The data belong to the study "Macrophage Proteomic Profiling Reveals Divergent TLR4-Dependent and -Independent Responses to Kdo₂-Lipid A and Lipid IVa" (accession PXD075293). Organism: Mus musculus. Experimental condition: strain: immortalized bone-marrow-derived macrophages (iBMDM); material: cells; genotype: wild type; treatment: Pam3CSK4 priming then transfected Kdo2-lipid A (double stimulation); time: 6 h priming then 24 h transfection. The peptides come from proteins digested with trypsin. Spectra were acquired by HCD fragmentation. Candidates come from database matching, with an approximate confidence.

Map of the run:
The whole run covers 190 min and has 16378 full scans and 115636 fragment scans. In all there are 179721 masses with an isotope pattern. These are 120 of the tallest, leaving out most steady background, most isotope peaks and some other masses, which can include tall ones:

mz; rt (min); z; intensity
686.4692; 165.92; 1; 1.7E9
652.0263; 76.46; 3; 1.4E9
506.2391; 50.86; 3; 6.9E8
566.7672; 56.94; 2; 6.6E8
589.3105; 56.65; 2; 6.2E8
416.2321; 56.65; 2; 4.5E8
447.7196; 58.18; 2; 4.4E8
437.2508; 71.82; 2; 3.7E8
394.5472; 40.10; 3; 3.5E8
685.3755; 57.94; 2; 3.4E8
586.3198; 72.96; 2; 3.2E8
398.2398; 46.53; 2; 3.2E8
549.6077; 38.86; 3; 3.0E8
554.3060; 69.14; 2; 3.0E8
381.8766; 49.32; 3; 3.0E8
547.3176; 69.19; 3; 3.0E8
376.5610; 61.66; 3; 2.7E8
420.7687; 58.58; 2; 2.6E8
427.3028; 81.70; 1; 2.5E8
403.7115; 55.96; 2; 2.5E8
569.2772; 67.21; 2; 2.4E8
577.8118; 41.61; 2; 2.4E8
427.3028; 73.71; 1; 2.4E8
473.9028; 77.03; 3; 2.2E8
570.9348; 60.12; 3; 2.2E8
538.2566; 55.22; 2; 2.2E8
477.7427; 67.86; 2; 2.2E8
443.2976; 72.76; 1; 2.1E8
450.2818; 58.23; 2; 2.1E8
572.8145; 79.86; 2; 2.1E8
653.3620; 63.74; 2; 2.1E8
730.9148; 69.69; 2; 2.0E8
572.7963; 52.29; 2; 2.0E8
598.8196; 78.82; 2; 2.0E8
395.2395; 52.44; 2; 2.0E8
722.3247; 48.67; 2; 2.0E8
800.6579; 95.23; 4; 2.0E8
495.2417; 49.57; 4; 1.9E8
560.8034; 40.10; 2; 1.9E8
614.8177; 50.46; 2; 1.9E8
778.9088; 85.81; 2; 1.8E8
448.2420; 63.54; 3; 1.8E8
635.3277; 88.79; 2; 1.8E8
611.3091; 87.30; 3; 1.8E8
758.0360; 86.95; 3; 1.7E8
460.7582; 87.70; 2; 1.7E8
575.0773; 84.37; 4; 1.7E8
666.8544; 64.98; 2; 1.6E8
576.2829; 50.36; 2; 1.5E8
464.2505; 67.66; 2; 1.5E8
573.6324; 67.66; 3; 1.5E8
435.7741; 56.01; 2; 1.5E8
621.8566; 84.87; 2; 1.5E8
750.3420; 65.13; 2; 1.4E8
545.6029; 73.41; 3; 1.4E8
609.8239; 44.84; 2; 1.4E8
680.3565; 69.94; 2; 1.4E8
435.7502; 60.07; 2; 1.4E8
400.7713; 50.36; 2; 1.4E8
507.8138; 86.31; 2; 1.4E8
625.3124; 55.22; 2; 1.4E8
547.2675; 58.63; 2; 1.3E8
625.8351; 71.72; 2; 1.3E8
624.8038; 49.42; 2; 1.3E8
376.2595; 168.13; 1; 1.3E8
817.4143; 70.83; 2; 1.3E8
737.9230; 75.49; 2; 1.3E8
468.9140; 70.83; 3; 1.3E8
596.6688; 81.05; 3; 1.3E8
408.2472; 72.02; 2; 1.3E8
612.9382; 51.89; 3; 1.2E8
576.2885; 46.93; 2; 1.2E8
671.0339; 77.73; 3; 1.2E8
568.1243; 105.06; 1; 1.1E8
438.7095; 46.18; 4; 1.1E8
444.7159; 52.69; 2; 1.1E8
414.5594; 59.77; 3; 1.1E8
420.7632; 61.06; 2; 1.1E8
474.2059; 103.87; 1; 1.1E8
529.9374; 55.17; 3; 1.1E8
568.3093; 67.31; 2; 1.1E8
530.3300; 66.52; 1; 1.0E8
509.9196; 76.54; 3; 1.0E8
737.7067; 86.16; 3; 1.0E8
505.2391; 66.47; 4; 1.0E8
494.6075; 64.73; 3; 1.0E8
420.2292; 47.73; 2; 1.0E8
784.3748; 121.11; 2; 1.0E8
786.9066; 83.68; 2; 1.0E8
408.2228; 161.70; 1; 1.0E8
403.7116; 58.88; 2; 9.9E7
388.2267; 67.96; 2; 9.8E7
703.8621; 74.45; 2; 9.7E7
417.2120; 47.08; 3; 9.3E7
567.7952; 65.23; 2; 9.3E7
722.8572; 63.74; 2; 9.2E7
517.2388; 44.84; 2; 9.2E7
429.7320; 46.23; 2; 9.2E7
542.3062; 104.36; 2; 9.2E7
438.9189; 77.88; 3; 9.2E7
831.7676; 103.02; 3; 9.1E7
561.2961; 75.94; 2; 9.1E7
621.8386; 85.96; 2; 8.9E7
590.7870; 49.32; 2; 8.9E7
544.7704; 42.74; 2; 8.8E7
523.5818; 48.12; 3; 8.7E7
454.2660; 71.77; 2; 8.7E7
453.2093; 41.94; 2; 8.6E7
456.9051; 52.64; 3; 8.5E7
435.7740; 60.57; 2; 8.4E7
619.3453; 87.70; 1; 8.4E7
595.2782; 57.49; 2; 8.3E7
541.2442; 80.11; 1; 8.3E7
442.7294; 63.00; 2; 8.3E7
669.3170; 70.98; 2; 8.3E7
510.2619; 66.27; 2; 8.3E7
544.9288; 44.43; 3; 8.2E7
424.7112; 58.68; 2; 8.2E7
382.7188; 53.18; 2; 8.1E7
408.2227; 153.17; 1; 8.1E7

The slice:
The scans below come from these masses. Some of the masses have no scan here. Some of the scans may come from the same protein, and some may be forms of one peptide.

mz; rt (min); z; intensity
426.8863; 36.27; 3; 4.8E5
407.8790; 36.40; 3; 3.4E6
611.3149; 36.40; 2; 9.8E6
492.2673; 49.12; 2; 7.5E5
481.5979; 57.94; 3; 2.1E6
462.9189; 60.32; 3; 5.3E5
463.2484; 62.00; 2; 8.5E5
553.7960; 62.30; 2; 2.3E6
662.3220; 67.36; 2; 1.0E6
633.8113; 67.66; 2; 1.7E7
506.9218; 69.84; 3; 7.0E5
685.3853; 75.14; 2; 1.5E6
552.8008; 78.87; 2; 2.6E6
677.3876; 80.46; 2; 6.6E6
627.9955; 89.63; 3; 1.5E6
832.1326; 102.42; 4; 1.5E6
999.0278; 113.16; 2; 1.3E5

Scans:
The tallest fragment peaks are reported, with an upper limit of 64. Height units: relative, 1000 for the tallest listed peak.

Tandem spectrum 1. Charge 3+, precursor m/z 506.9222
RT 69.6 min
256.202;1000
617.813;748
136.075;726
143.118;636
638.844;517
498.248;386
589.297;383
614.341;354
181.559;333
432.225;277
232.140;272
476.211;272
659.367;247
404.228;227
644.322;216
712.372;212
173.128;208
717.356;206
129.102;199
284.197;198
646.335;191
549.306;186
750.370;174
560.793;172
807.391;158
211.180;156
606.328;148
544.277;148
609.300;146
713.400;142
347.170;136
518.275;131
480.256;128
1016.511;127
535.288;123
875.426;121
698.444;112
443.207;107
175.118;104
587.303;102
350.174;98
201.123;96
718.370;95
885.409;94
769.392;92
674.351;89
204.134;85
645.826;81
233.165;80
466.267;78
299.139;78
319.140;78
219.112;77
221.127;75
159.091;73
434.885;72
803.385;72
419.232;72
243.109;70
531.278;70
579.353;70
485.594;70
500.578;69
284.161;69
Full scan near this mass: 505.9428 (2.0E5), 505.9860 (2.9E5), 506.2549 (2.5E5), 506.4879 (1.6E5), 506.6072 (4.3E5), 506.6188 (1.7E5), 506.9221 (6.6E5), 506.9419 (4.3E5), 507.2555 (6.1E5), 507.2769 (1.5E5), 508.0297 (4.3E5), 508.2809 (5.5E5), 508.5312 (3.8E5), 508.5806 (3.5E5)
Call: not identified

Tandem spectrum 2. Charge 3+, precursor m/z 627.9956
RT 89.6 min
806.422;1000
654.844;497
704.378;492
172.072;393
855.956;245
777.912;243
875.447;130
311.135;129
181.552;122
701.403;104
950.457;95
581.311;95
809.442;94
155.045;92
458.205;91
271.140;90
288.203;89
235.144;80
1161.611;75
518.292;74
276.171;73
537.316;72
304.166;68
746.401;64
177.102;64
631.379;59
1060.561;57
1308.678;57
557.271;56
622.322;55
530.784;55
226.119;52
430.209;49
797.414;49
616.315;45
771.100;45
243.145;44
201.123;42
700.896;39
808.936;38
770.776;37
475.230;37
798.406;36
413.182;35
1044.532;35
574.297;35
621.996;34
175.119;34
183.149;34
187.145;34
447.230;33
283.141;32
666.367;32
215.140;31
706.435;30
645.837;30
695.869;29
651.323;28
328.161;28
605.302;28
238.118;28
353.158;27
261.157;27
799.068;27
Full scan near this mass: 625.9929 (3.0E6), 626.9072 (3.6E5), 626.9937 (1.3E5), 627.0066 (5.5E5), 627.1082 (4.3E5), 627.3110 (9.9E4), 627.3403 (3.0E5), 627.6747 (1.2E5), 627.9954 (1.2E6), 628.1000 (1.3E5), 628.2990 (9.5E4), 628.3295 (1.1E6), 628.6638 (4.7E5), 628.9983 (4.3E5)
Call: GNVGFVFTK(+57.02)EDLTEIR (confidence 0.90)
From: Large ribosomal subunit protein uL10 (Rplp0, P14869)
Annotation: 175.119 is y1, 288.203 is y2, 518.292 is y4, 631.379 is y5, 746.401 is y6, 875.447 is y7, 1060.561 is y8, 530.784 is y8++, 1161.611 is y9, 581.311 is y9++, 1308.678 is y10, 654.844 is y10++, 704.378 is y11++, 777.912 is y12++, 806.422 is y13++, 855.956 is y14++, 172.072 is b2, 271.140 is b3, 328.161 is b4, 475.230 is b5, 574.297 is b6, 645.837 is y10-H2O++, 695.869 is y11-NH3++, 797.414 is y13-H2O++, 155.045 is b2-NH3, 311.135 is b4-NH3, 458.205 is b5-NH3, 557.271 is b6-NH3, 243.145 is a3, 621.996 is parent-H2O+++, 622.322 is parent-NH3+++, 187.145 is internal LT-CO, 215.140 is internal LT, 304.166 is internal VGF

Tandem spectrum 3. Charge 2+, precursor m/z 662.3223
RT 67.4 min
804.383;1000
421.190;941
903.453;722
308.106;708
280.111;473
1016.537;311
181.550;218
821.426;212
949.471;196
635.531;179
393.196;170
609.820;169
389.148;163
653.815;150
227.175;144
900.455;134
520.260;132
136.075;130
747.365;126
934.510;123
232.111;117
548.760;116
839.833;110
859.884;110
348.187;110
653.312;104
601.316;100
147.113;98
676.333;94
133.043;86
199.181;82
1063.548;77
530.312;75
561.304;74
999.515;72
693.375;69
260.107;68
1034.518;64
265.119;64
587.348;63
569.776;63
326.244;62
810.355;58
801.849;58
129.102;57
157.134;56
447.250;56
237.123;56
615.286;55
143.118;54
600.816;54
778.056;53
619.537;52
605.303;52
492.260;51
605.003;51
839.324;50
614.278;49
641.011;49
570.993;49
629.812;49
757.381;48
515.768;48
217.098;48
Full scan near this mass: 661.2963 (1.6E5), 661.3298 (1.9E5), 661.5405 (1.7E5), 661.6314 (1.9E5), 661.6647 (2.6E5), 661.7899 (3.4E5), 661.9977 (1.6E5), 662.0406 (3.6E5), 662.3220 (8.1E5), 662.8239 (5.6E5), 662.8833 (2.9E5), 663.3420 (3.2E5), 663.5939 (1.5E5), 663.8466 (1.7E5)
Call: not identified

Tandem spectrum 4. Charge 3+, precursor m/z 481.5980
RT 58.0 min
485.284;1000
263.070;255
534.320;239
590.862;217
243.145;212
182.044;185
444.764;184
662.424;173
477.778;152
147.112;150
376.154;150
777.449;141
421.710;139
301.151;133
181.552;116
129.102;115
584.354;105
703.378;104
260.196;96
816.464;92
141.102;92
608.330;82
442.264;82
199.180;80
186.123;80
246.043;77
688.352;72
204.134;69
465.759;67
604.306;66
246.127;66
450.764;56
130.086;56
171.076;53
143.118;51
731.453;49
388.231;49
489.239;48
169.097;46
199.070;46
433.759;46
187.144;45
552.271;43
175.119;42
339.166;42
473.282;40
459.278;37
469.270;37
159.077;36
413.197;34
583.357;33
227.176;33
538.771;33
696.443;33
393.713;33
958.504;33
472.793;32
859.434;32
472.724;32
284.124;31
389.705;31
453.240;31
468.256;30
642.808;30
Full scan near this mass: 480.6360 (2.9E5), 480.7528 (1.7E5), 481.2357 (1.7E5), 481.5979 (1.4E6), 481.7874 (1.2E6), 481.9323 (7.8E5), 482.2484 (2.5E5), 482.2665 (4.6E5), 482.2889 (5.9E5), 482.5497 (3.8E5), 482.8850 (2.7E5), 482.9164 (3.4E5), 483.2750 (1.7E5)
Call: DM(+15.99)LLANK(+57.02)VPAAAR (confidence 0.75)
From: Large ribosomal subunit protein uL10 (Rplp0, P14869), if the peptide is right
Annotation: 175.119 is y1, 388.231 is y4, 485.284 is y5, 243.145 is y5++, 584.354 is y6, 442.264 is y8++, 477.778 is y9++, 534.320 is y10++, 590.862 is y11++, 263.070 is b2, 376.154 is b3, 489.239 is b4, 859.434 is b7, 958.504 is b8, 468.256 is y5-NH3, 469.270 is y9-NH3++, 199.070 is b2-CH4SO, 421.710 is b7-NH3++, 141.102 is internal PA-CO, 169.097 is internal PA, 199.180 is internal LL-CO, 227.176 is internal LL

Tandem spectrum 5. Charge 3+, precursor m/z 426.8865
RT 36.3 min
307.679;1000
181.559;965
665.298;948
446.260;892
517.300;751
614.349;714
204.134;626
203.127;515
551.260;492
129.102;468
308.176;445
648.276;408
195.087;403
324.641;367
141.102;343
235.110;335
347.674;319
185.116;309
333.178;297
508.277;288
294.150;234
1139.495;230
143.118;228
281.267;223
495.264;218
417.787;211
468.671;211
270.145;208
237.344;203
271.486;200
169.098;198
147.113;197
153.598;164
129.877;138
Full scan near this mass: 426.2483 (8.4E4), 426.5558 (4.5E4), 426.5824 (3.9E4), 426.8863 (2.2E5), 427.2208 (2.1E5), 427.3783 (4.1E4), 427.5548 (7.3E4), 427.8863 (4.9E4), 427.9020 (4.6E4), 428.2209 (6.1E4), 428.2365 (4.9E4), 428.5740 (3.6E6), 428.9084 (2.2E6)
Call: GHLENNPALE(+57.02)K (confidence 0.70)
From: Large ribosomal subunit protein uL10 (Rplp0, P14869), if the peptide is right
Annotation: 147.113 is y1, 333.178 is y2, 446.260 is y3, 517.300 is y4, 614.349 is y5, 307.679 is y5++, 195.087 is b2, 308.176 is b3, 551.260 is b5, 665.298 is b6, 129.102 is y1-H2O, 648.276 is b6-NH3, 324.641 is b6-NH3++, 141.102 is internal PA-CO, 169.098 is internal PA

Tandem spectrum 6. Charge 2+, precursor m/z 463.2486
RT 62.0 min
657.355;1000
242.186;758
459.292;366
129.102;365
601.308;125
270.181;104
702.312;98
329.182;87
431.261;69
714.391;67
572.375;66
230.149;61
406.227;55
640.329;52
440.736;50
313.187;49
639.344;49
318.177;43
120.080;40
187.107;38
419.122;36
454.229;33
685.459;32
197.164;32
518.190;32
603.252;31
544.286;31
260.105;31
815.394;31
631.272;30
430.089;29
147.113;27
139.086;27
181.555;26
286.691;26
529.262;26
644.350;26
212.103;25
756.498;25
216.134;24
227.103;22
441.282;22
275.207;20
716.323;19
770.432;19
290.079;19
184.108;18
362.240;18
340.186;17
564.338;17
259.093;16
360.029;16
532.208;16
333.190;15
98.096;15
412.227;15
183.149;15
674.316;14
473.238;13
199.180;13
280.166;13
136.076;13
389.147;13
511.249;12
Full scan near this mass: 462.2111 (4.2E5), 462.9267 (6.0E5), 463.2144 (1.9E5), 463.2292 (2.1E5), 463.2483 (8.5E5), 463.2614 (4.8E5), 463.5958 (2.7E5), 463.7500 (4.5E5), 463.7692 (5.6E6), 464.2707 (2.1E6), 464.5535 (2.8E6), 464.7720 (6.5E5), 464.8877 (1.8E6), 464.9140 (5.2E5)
Call: (+57.02)-GPLGPNWK (confidence 0.40)
From: Phosphatidylinositol transfer protein alpha isoform (Pitpna, P53810) (or a close relative), if the peptide is right
Annotation: 147.113 is y1, 333.190 is y2, 544.286 is y4, 601.308 is y5, 714.391 is y6, 406.227 is y7++, 212.103 is b2, 129.102 is y1-H2O, 184.108 is a2

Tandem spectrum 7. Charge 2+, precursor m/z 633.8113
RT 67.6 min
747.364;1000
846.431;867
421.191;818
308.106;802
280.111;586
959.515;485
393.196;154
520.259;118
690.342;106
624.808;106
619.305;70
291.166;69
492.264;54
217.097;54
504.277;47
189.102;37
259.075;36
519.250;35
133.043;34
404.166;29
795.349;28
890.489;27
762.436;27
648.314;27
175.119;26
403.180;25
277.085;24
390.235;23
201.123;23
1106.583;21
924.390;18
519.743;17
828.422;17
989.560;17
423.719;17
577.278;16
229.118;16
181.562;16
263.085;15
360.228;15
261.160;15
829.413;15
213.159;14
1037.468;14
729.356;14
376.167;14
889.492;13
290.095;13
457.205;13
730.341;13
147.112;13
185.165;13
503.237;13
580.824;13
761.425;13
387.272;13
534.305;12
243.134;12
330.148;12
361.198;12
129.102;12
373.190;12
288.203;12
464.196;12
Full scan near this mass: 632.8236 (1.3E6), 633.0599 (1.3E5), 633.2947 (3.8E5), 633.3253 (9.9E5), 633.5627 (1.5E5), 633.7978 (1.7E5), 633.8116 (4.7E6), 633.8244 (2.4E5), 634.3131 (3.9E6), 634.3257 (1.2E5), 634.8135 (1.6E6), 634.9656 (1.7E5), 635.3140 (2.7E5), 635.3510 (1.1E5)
Call: C(+57.02)FIVGADNVGSK (confidence 0.99)
From: Large ribosomal subunit protein uL10 (Rplp0, P14869)
Annotation: 147.112 is y1, 291.166 is y3, 390.235 is y4, 504.277 is y5, 619.305 is y6, 690.342 is y7, 747.364 is y8, 846.431 is y9, 423.719 is y9++, 959.515 is y10, 1106.583 is y11, 308.106 is b2, 421.191 is b3, 520.259 is b4, 577.278 is b5, 648.314 is b6, 129.102 is y1-H2O, 729.356 is y8-H2O, 730.341 is y8-NH3, 828.422 is y9-H2O, 290.095 is b2-H2O, 403.180 is b3-H2O, 133.043 is a1, 280.111 is a2, 393.196 is a3, 492.264 is a4, 624.808 is parent-H2O++, 185.165 is internal IV-CO, 213.159 is internal IV, 261.160 is internal FI, 360.228 is internal FIV

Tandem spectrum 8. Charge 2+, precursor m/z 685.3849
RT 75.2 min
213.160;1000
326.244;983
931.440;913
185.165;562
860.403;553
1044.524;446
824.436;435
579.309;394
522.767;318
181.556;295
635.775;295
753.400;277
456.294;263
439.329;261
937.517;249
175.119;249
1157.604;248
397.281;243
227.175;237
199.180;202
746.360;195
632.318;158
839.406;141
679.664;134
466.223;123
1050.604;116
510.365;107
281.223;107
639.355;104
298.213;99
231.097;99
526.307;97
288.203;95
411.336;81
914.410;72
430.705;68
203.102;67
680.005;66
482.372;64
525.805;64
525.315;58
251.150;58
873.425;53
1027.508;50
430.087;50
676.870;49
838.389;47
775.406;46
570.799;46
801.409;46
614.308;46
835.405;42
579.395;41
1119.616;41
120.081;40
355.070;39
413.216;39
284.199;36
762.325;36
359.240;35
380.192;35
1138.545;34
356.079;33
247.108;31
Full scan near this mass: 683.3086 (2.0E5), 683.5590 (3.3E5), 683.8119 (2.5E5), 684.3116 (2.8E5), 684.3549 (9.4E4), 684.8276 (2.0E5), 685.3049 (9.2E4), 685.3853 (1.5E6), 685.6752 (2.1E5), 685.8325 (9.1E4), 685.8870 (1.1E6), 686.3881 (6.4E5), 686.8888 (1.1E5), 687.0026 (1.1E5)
Call: LVILANNC(+57.02)P(+15.99)ALR (confidence 0.75)
From: Large ribosomal subunit protein eL30 (Rpl30, P62889), if the peptide is right
Annotation: 175.119 is y1, 288.203 is y2, 359.240 is y3, 632.318 is y5, 746.360 is y6, 860.403 is y7, 430.705 is y7++, 931.440 is y8, 466.223 is y8++, 1044.524 is y9, 522.767 is y9++, 1157.604 is y10, 579.309 is y10++, 213.160 is b2, 326.244 is b3, 439.329 is b4, 510.365 is b5, 914.410 is y8-NH3, 570.799 is y10-NH3++, 185.165 is a2, 411.336 is a4, 482.372 is a5, 676.870 is parent-NH3++, 199.180 is internal IL-CO, 227.175 is internal IL, 298.213 is internal ILA, 397.281 is internal VILA, 413.216 is internal LANN

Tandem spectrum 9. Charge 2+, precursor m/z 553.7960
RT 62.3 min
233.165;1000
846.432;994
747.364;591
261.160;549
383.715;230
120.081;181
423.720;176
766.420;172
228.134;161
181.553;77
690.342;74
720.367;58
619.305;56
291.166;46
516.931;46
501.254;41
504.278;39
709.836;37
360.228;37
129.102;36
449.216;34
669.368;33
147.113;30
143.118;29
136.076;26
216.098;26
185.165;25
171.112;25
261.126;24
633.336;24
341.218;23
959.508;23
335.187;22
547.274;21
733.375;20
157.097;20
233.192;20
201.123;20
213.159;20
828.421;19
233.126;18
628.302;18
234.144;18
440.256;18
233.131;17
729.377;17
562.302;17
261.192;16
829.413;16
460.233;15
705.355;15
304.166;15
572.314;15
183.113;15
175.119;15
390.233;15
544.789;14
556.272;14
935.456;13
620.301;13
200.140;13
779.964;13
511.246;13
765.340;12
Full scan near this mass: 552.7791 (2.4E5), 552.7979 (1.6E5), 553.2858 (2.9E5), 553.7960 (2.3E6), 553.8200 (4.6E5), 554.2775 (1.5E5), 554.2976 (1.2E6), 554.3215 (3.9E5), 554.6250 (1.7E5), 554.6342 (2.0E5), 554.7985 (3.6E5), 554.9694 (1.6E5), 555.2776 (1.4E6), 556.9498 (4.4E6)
Against scan 7, this peptide measures about 160.03 Da lighter. Shared peaks include that scan's y4, y5, y6, y7, y8, y9, y9++ and y10. Shifted by that mass: that scan's b3 to 261.160 (b2 here), b4 to 360.228 (b3 here).
Call: FIVGADNVGSK (confidence 0.99)
From: Large ribosomal subunit protein uL10 (Rplp0, P14869)
Annotation: 147.113 is y1, 234.144 is y2, 291.166 is y3, 390.233 is y4, 504.278 is y5, 619.305 is y6, 690.342 is y7, 747.364 is y8, 846.432 is y9, 423.720 is y9++, 959.508 is y10, 261.160 is b2, 360.228 is b3, 129.102 is y1-H2O, 828.421 is y9-H2O, 829.413 is y9-NH3, 233.165 is a2, 544.789 is parent-H2O++, 157.097 is internal VG, 185.165 is internal IV-CO, 213.159 is internal IV, 228.134 is internal VGA, 341.218 is internal IVGA, 120.081 is immonium F

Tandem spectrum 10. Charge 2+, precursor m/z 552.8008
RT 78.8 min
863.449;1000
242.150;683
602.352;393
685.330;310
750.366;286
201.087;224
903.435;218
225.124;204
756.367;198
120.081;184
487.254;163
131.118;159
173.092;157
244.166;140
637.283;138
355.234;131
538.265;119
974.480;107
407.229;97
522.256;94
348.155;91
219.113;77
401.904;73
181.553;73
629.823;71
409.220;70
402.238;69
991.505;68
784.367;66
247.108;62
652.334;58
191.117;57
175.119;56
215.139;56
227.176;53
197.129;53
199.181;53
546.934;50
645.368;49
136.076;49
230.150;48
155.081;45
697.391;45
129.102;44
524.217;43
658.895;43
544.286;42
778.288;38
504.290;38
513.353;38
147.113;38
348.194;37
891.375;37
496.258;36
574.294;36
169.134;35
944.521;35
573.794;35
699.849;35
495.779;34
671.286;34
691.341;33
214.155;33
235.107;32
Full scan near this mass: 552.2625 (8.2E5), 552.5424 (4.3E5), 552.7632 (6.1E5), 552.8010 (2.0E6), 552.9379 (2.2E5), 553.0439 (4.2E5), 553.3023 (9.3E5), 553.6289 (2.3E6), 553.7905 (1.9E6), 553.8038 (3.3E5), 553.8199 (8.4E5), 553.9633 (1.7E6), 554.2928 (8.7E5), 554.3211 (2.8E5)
Call: IQLLDDYPK (confidence 0.99)
From: Large ribosomal subunit protein uL10 (Rplp0, P14869)
Annotation: 147.113 is y1, 244.166 is y2, 407.229 is y3, 522.256 is y4, 637.283 is y5, 750.366 is y6, 863.449 is y7, 991.505 is y8, 496.258 is y8++, 242.150 is b2, 355.234 is b3, 129.102 is y1-H2O, 974.480 is y8-NH3, 487.254 is y8-H2O++, 225.124 is b2-NH3, 214.155 is a2, 544.286 is parent-NH3++, 199.181 is internal LL-CO, 227.176 is internal LL, 136.076 is immonium Y

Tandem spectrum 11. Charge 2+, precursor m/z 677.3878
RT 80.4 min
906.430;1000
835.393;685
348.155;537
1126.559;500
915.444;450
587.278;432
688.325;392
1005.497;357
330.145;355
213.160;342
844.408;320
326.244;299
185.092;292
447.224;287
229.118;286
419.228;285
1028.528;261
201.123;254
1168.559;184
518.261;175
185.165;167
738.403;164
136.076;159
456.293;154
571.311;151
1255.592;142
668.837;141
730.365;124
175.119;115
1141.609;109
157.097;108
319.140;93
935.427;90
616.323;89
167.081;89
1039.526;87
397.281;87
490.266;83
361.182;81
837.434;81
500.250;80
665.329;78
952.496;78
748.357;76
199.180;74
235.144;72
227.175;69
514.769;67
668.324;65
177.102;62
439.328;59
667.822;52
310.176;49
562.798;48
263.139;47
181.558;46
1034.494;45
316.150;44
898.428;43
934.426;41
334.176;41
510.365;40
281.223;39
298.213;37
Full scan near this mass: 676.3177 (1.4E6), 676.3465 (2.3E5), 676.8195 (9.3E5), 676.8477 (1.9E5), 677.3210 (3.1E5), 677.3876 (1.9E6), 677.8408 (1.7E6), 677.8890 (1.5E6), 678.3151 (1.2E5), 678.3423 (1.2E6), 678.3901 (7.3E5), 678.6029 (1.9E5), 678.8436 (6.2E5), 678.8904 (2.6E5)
Call: LVILANNC(+57.02)PALR (confidence 0.99)
From: Large ribosomal subunit protein eL30 (Rpl30, P62889)
Annotation: 175.119 is y1, 456.293 is y4, 616.323 is y5, 730.365 is y6, 844.408 is y7, 915.444 is y8, 1028.528 is y9, 514.769 is y9++, 1141.609 is y10, 571.311 is y10++, 213.160 is b2, 326.244 is b3, 439.328 is b4, 510.365 is b5, 898.428 is y8-NH3, 562.798 is y10-NH3++, 185.165 is a2, 298.213 is internal ILA, 397.281 is internal VILA
Probable second peptide in the scan: VESSDVSDLLYK [z=2] - 229.118 is b2, 310.176 is y2, 316.150 is b3, 738.403 is y6, 952.496 is y8, 1039.526 is y9, 1126.559 is y10

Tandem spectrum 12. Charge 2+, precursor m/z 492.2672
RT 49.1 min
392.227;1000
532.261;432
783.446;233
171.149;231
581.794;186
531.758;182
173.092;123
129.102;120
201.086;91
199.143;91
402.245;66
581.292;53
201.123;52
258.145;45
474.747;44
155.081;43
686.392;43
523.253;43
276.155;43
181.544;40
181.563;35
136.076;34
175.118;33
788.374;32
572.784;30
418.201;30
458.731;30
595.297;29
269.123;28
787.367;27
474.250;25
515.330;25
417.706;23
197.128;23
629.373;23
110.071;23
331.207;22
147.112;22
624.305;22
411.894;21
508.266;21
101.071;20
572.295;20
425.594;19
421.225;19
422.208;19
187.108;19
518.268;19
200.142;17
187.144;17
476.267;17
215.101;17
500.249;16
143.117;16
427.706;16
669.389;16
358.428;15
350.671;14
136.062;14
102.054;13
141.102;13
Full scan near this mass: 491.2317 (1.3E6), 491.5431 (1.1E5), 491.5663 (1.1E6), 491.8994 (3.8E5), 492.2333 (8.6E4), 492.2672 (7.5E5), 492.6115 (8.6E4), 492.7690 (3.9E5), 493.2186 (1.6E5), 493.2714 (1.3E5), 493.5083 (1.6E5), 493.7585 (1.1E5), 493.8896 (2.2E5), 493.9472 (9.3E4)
Call: AEPGNLAGVR (confidence 0.99)
From: Cytosolic Fe-S cluster assembly factor NUBP2 (Nubp2, Q9R061)
Annotation: 175.118 is y1, 331.207 is y3, 402.245 is y4, 515.330 is y5, 629.373 is y6, 686.392 is y7, 783.446 is y8, 392.227 is y8++, 201.086 is b2, 173.092 is a2, 155.081 is internal PG, 269.123 is internal PGN, 102.054 is immonium E

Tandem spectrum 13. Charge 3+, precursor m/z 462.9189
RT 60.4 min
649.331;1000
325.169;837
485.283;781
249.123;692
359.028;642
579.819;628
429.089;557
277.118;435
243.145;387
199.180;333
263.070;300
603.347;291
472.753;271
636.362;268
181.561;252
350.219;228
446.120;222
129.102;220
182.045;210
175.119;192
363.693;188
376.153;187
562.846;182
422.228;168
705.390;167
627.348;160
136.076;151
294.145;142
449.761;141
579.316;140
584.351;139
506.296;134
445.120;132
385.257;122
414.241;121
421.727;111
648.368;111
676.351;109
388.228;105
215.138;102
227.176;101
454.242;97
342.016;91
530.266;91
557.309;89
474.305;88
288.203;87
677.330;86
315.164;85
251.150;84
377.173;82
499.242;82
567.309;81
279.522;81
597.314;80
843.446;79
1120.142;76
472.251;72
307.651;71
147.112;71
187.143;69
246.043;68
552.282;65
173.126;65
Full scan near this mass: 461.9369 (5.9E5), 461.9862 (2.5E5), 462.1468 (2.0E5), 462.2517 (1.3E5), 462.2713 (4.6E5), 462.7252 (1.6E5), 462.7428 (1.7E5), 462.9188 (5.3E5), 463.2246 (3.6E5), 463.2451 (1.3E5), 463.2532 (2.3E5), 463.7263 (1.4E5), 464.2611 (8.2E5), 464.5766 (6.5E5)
Call: DM(+15.99)LLAN(+0.98)KVPAAAR (confidence 0.99)
From: Large ribosomal subunit protein uL10 (Rplp0, P14869)
Annotation: 175.119 is y1, 388.228 is y4, 485.283 is y5, 243.145 is y5++, 584.351 is y6, 414.241 is y8++, 449.761 is y9++, 506.296 is y10++, 562.846 is y11++, 636.362 is y12++, 263.070 is b2, 376.153 is b3, 315.164 is internal AN(+0.98)K

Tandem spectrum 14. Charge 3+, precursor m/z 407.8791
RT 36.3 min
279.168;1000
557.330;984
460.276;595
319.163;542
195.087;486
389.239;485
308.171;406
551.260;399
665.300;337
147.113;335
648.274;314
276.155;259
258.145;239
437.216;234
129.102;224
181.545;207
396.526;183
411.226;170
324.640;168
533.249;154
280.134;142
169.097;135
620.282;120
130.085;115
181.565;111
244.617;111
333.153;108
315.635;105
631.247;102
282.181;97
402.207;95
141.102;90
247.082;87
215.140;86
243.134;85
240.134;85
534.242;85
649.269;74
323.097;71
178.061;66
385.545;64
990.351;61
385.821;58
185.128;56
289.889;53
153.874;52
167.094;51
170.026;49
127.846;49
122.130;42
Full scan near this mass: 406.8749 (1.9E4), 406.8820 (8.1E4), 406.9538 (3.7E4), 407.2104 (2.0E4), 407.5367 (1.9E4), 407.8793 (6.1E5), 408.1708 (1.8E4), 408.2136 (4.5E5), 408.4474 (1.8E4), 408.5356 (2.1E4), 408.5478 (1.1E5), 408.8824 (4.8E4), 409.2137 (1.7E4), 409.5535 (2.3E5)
Call: GHLENNPALEK (confidence 0.99)
From: Large ribosomal subunit protein uL10 (Rplp0, P14869)
Annotation: 147.113 is y1, 276.155 is y2, 389.239 is y3, 460.276 is y4, 557.330 is y5, 279.168 is y5++, 195.087 is b2, 308.171 is b3, 437.216 is b4, 551.260 is b5, 665.300 is b6, 333.153 is b6++, 129.102 is y1-H2O, 130.085 is y1-NH3, 258.145 is y2-H2O, 533.249 is b5-H2O, 648.274 is b6-NH3, 324.640 is b6-NH3++, 167.094 is a2, 402.207 is parent-NH3+++, 141.102 is internal PA-CO, 169.097 is internal PA, 185.128 is internal AL, 215.140 is internal LE-CO, 243.134 is internal LE, 282.181 is internal PAL, 411.226 is internal PALE

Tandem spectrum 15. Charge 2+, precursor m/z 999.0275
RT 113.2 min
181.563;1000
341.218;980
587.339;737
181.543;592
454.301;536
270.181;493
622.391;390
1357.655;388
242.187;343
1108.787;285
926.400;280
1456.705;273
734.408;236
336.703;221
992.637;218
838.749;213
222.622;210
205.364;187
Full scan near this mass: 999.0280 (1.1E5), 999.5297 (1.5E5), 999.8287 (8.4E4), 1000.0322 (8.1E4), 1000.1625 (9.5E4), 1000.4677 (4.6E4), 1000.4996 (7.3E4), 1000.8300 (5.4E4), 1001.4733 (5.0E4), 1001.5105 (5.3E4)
Call: (+57.02)-VLALSVETEYTFPLTEK (confidence 0.40)
From: Large ribosomal subunit protein uL10 (Rplp0, P14869), if the peptide is right
Annotation: 587.339 is y5, 734.408 is y6, 1357.655 is y11, 270.181 is b2, 341.218 is b3, 454.301 is b4, 622.391 is b6-H2O, 242.187 is a2

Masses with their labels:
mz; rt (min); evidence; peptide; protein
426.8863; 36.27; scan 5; GHLENNPALE(+57.02)K (uncertain); Rplp0, if the peptide is right
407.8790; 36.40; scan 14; GHLENNPALEK; Rplp0
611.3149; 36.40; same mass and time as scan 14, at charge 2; GHLENNPALEK; Rplp0
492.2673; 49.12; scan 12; AEPGNLAGVR; Nubp2
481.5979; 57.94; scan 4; DM(+15.99)LLANK(+57.02)VPAAAR (uncertain); Rplp0, if the peptide is right
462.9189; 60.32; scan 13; DM(+15.99)LLAN(+0.98)KVPAAAR; Rplp0
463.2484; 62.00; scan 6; (+57.02)-GPLGPNWK (only a guess); Pitpna (or a close relative), if the peptide is right
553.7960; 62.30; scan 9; FIVGADNVGSK; Rplp0
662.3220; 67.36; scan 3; unassigned; -
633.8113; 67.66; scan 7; C(+57.02)FIVGADNVGSK; Rplp0
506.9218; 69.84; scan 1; unassigned; -
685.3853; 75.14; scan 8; LVILANNC(+57.02)P(+15.99)ALR (uncertain); Rpl30, if the peptide is right
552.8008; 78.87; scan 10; IQLLDDYPK; Rplp0
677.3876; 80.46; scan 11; LVILANNC(+57.02)PALR; Rpl30
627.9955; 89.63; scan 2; GNVGFVFTK(+57.02)EDLTEIR; Rplp0
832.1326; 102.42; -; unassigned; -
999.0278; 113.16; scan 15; (+57.02)-VLALSVETEYTFPLTEK (only a guess); Rplp0, if the peptide is right

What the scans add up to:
- Scans 2, 7, 9, 10, 13 and 14: 6 peptides of Large ribosomal subunit protein uL10 (Rplp0, P14869). These scans cover residues 18-38, 67-77 and 84-112 of its 317 residues. Scans 4, 5 and 15 may belong here too.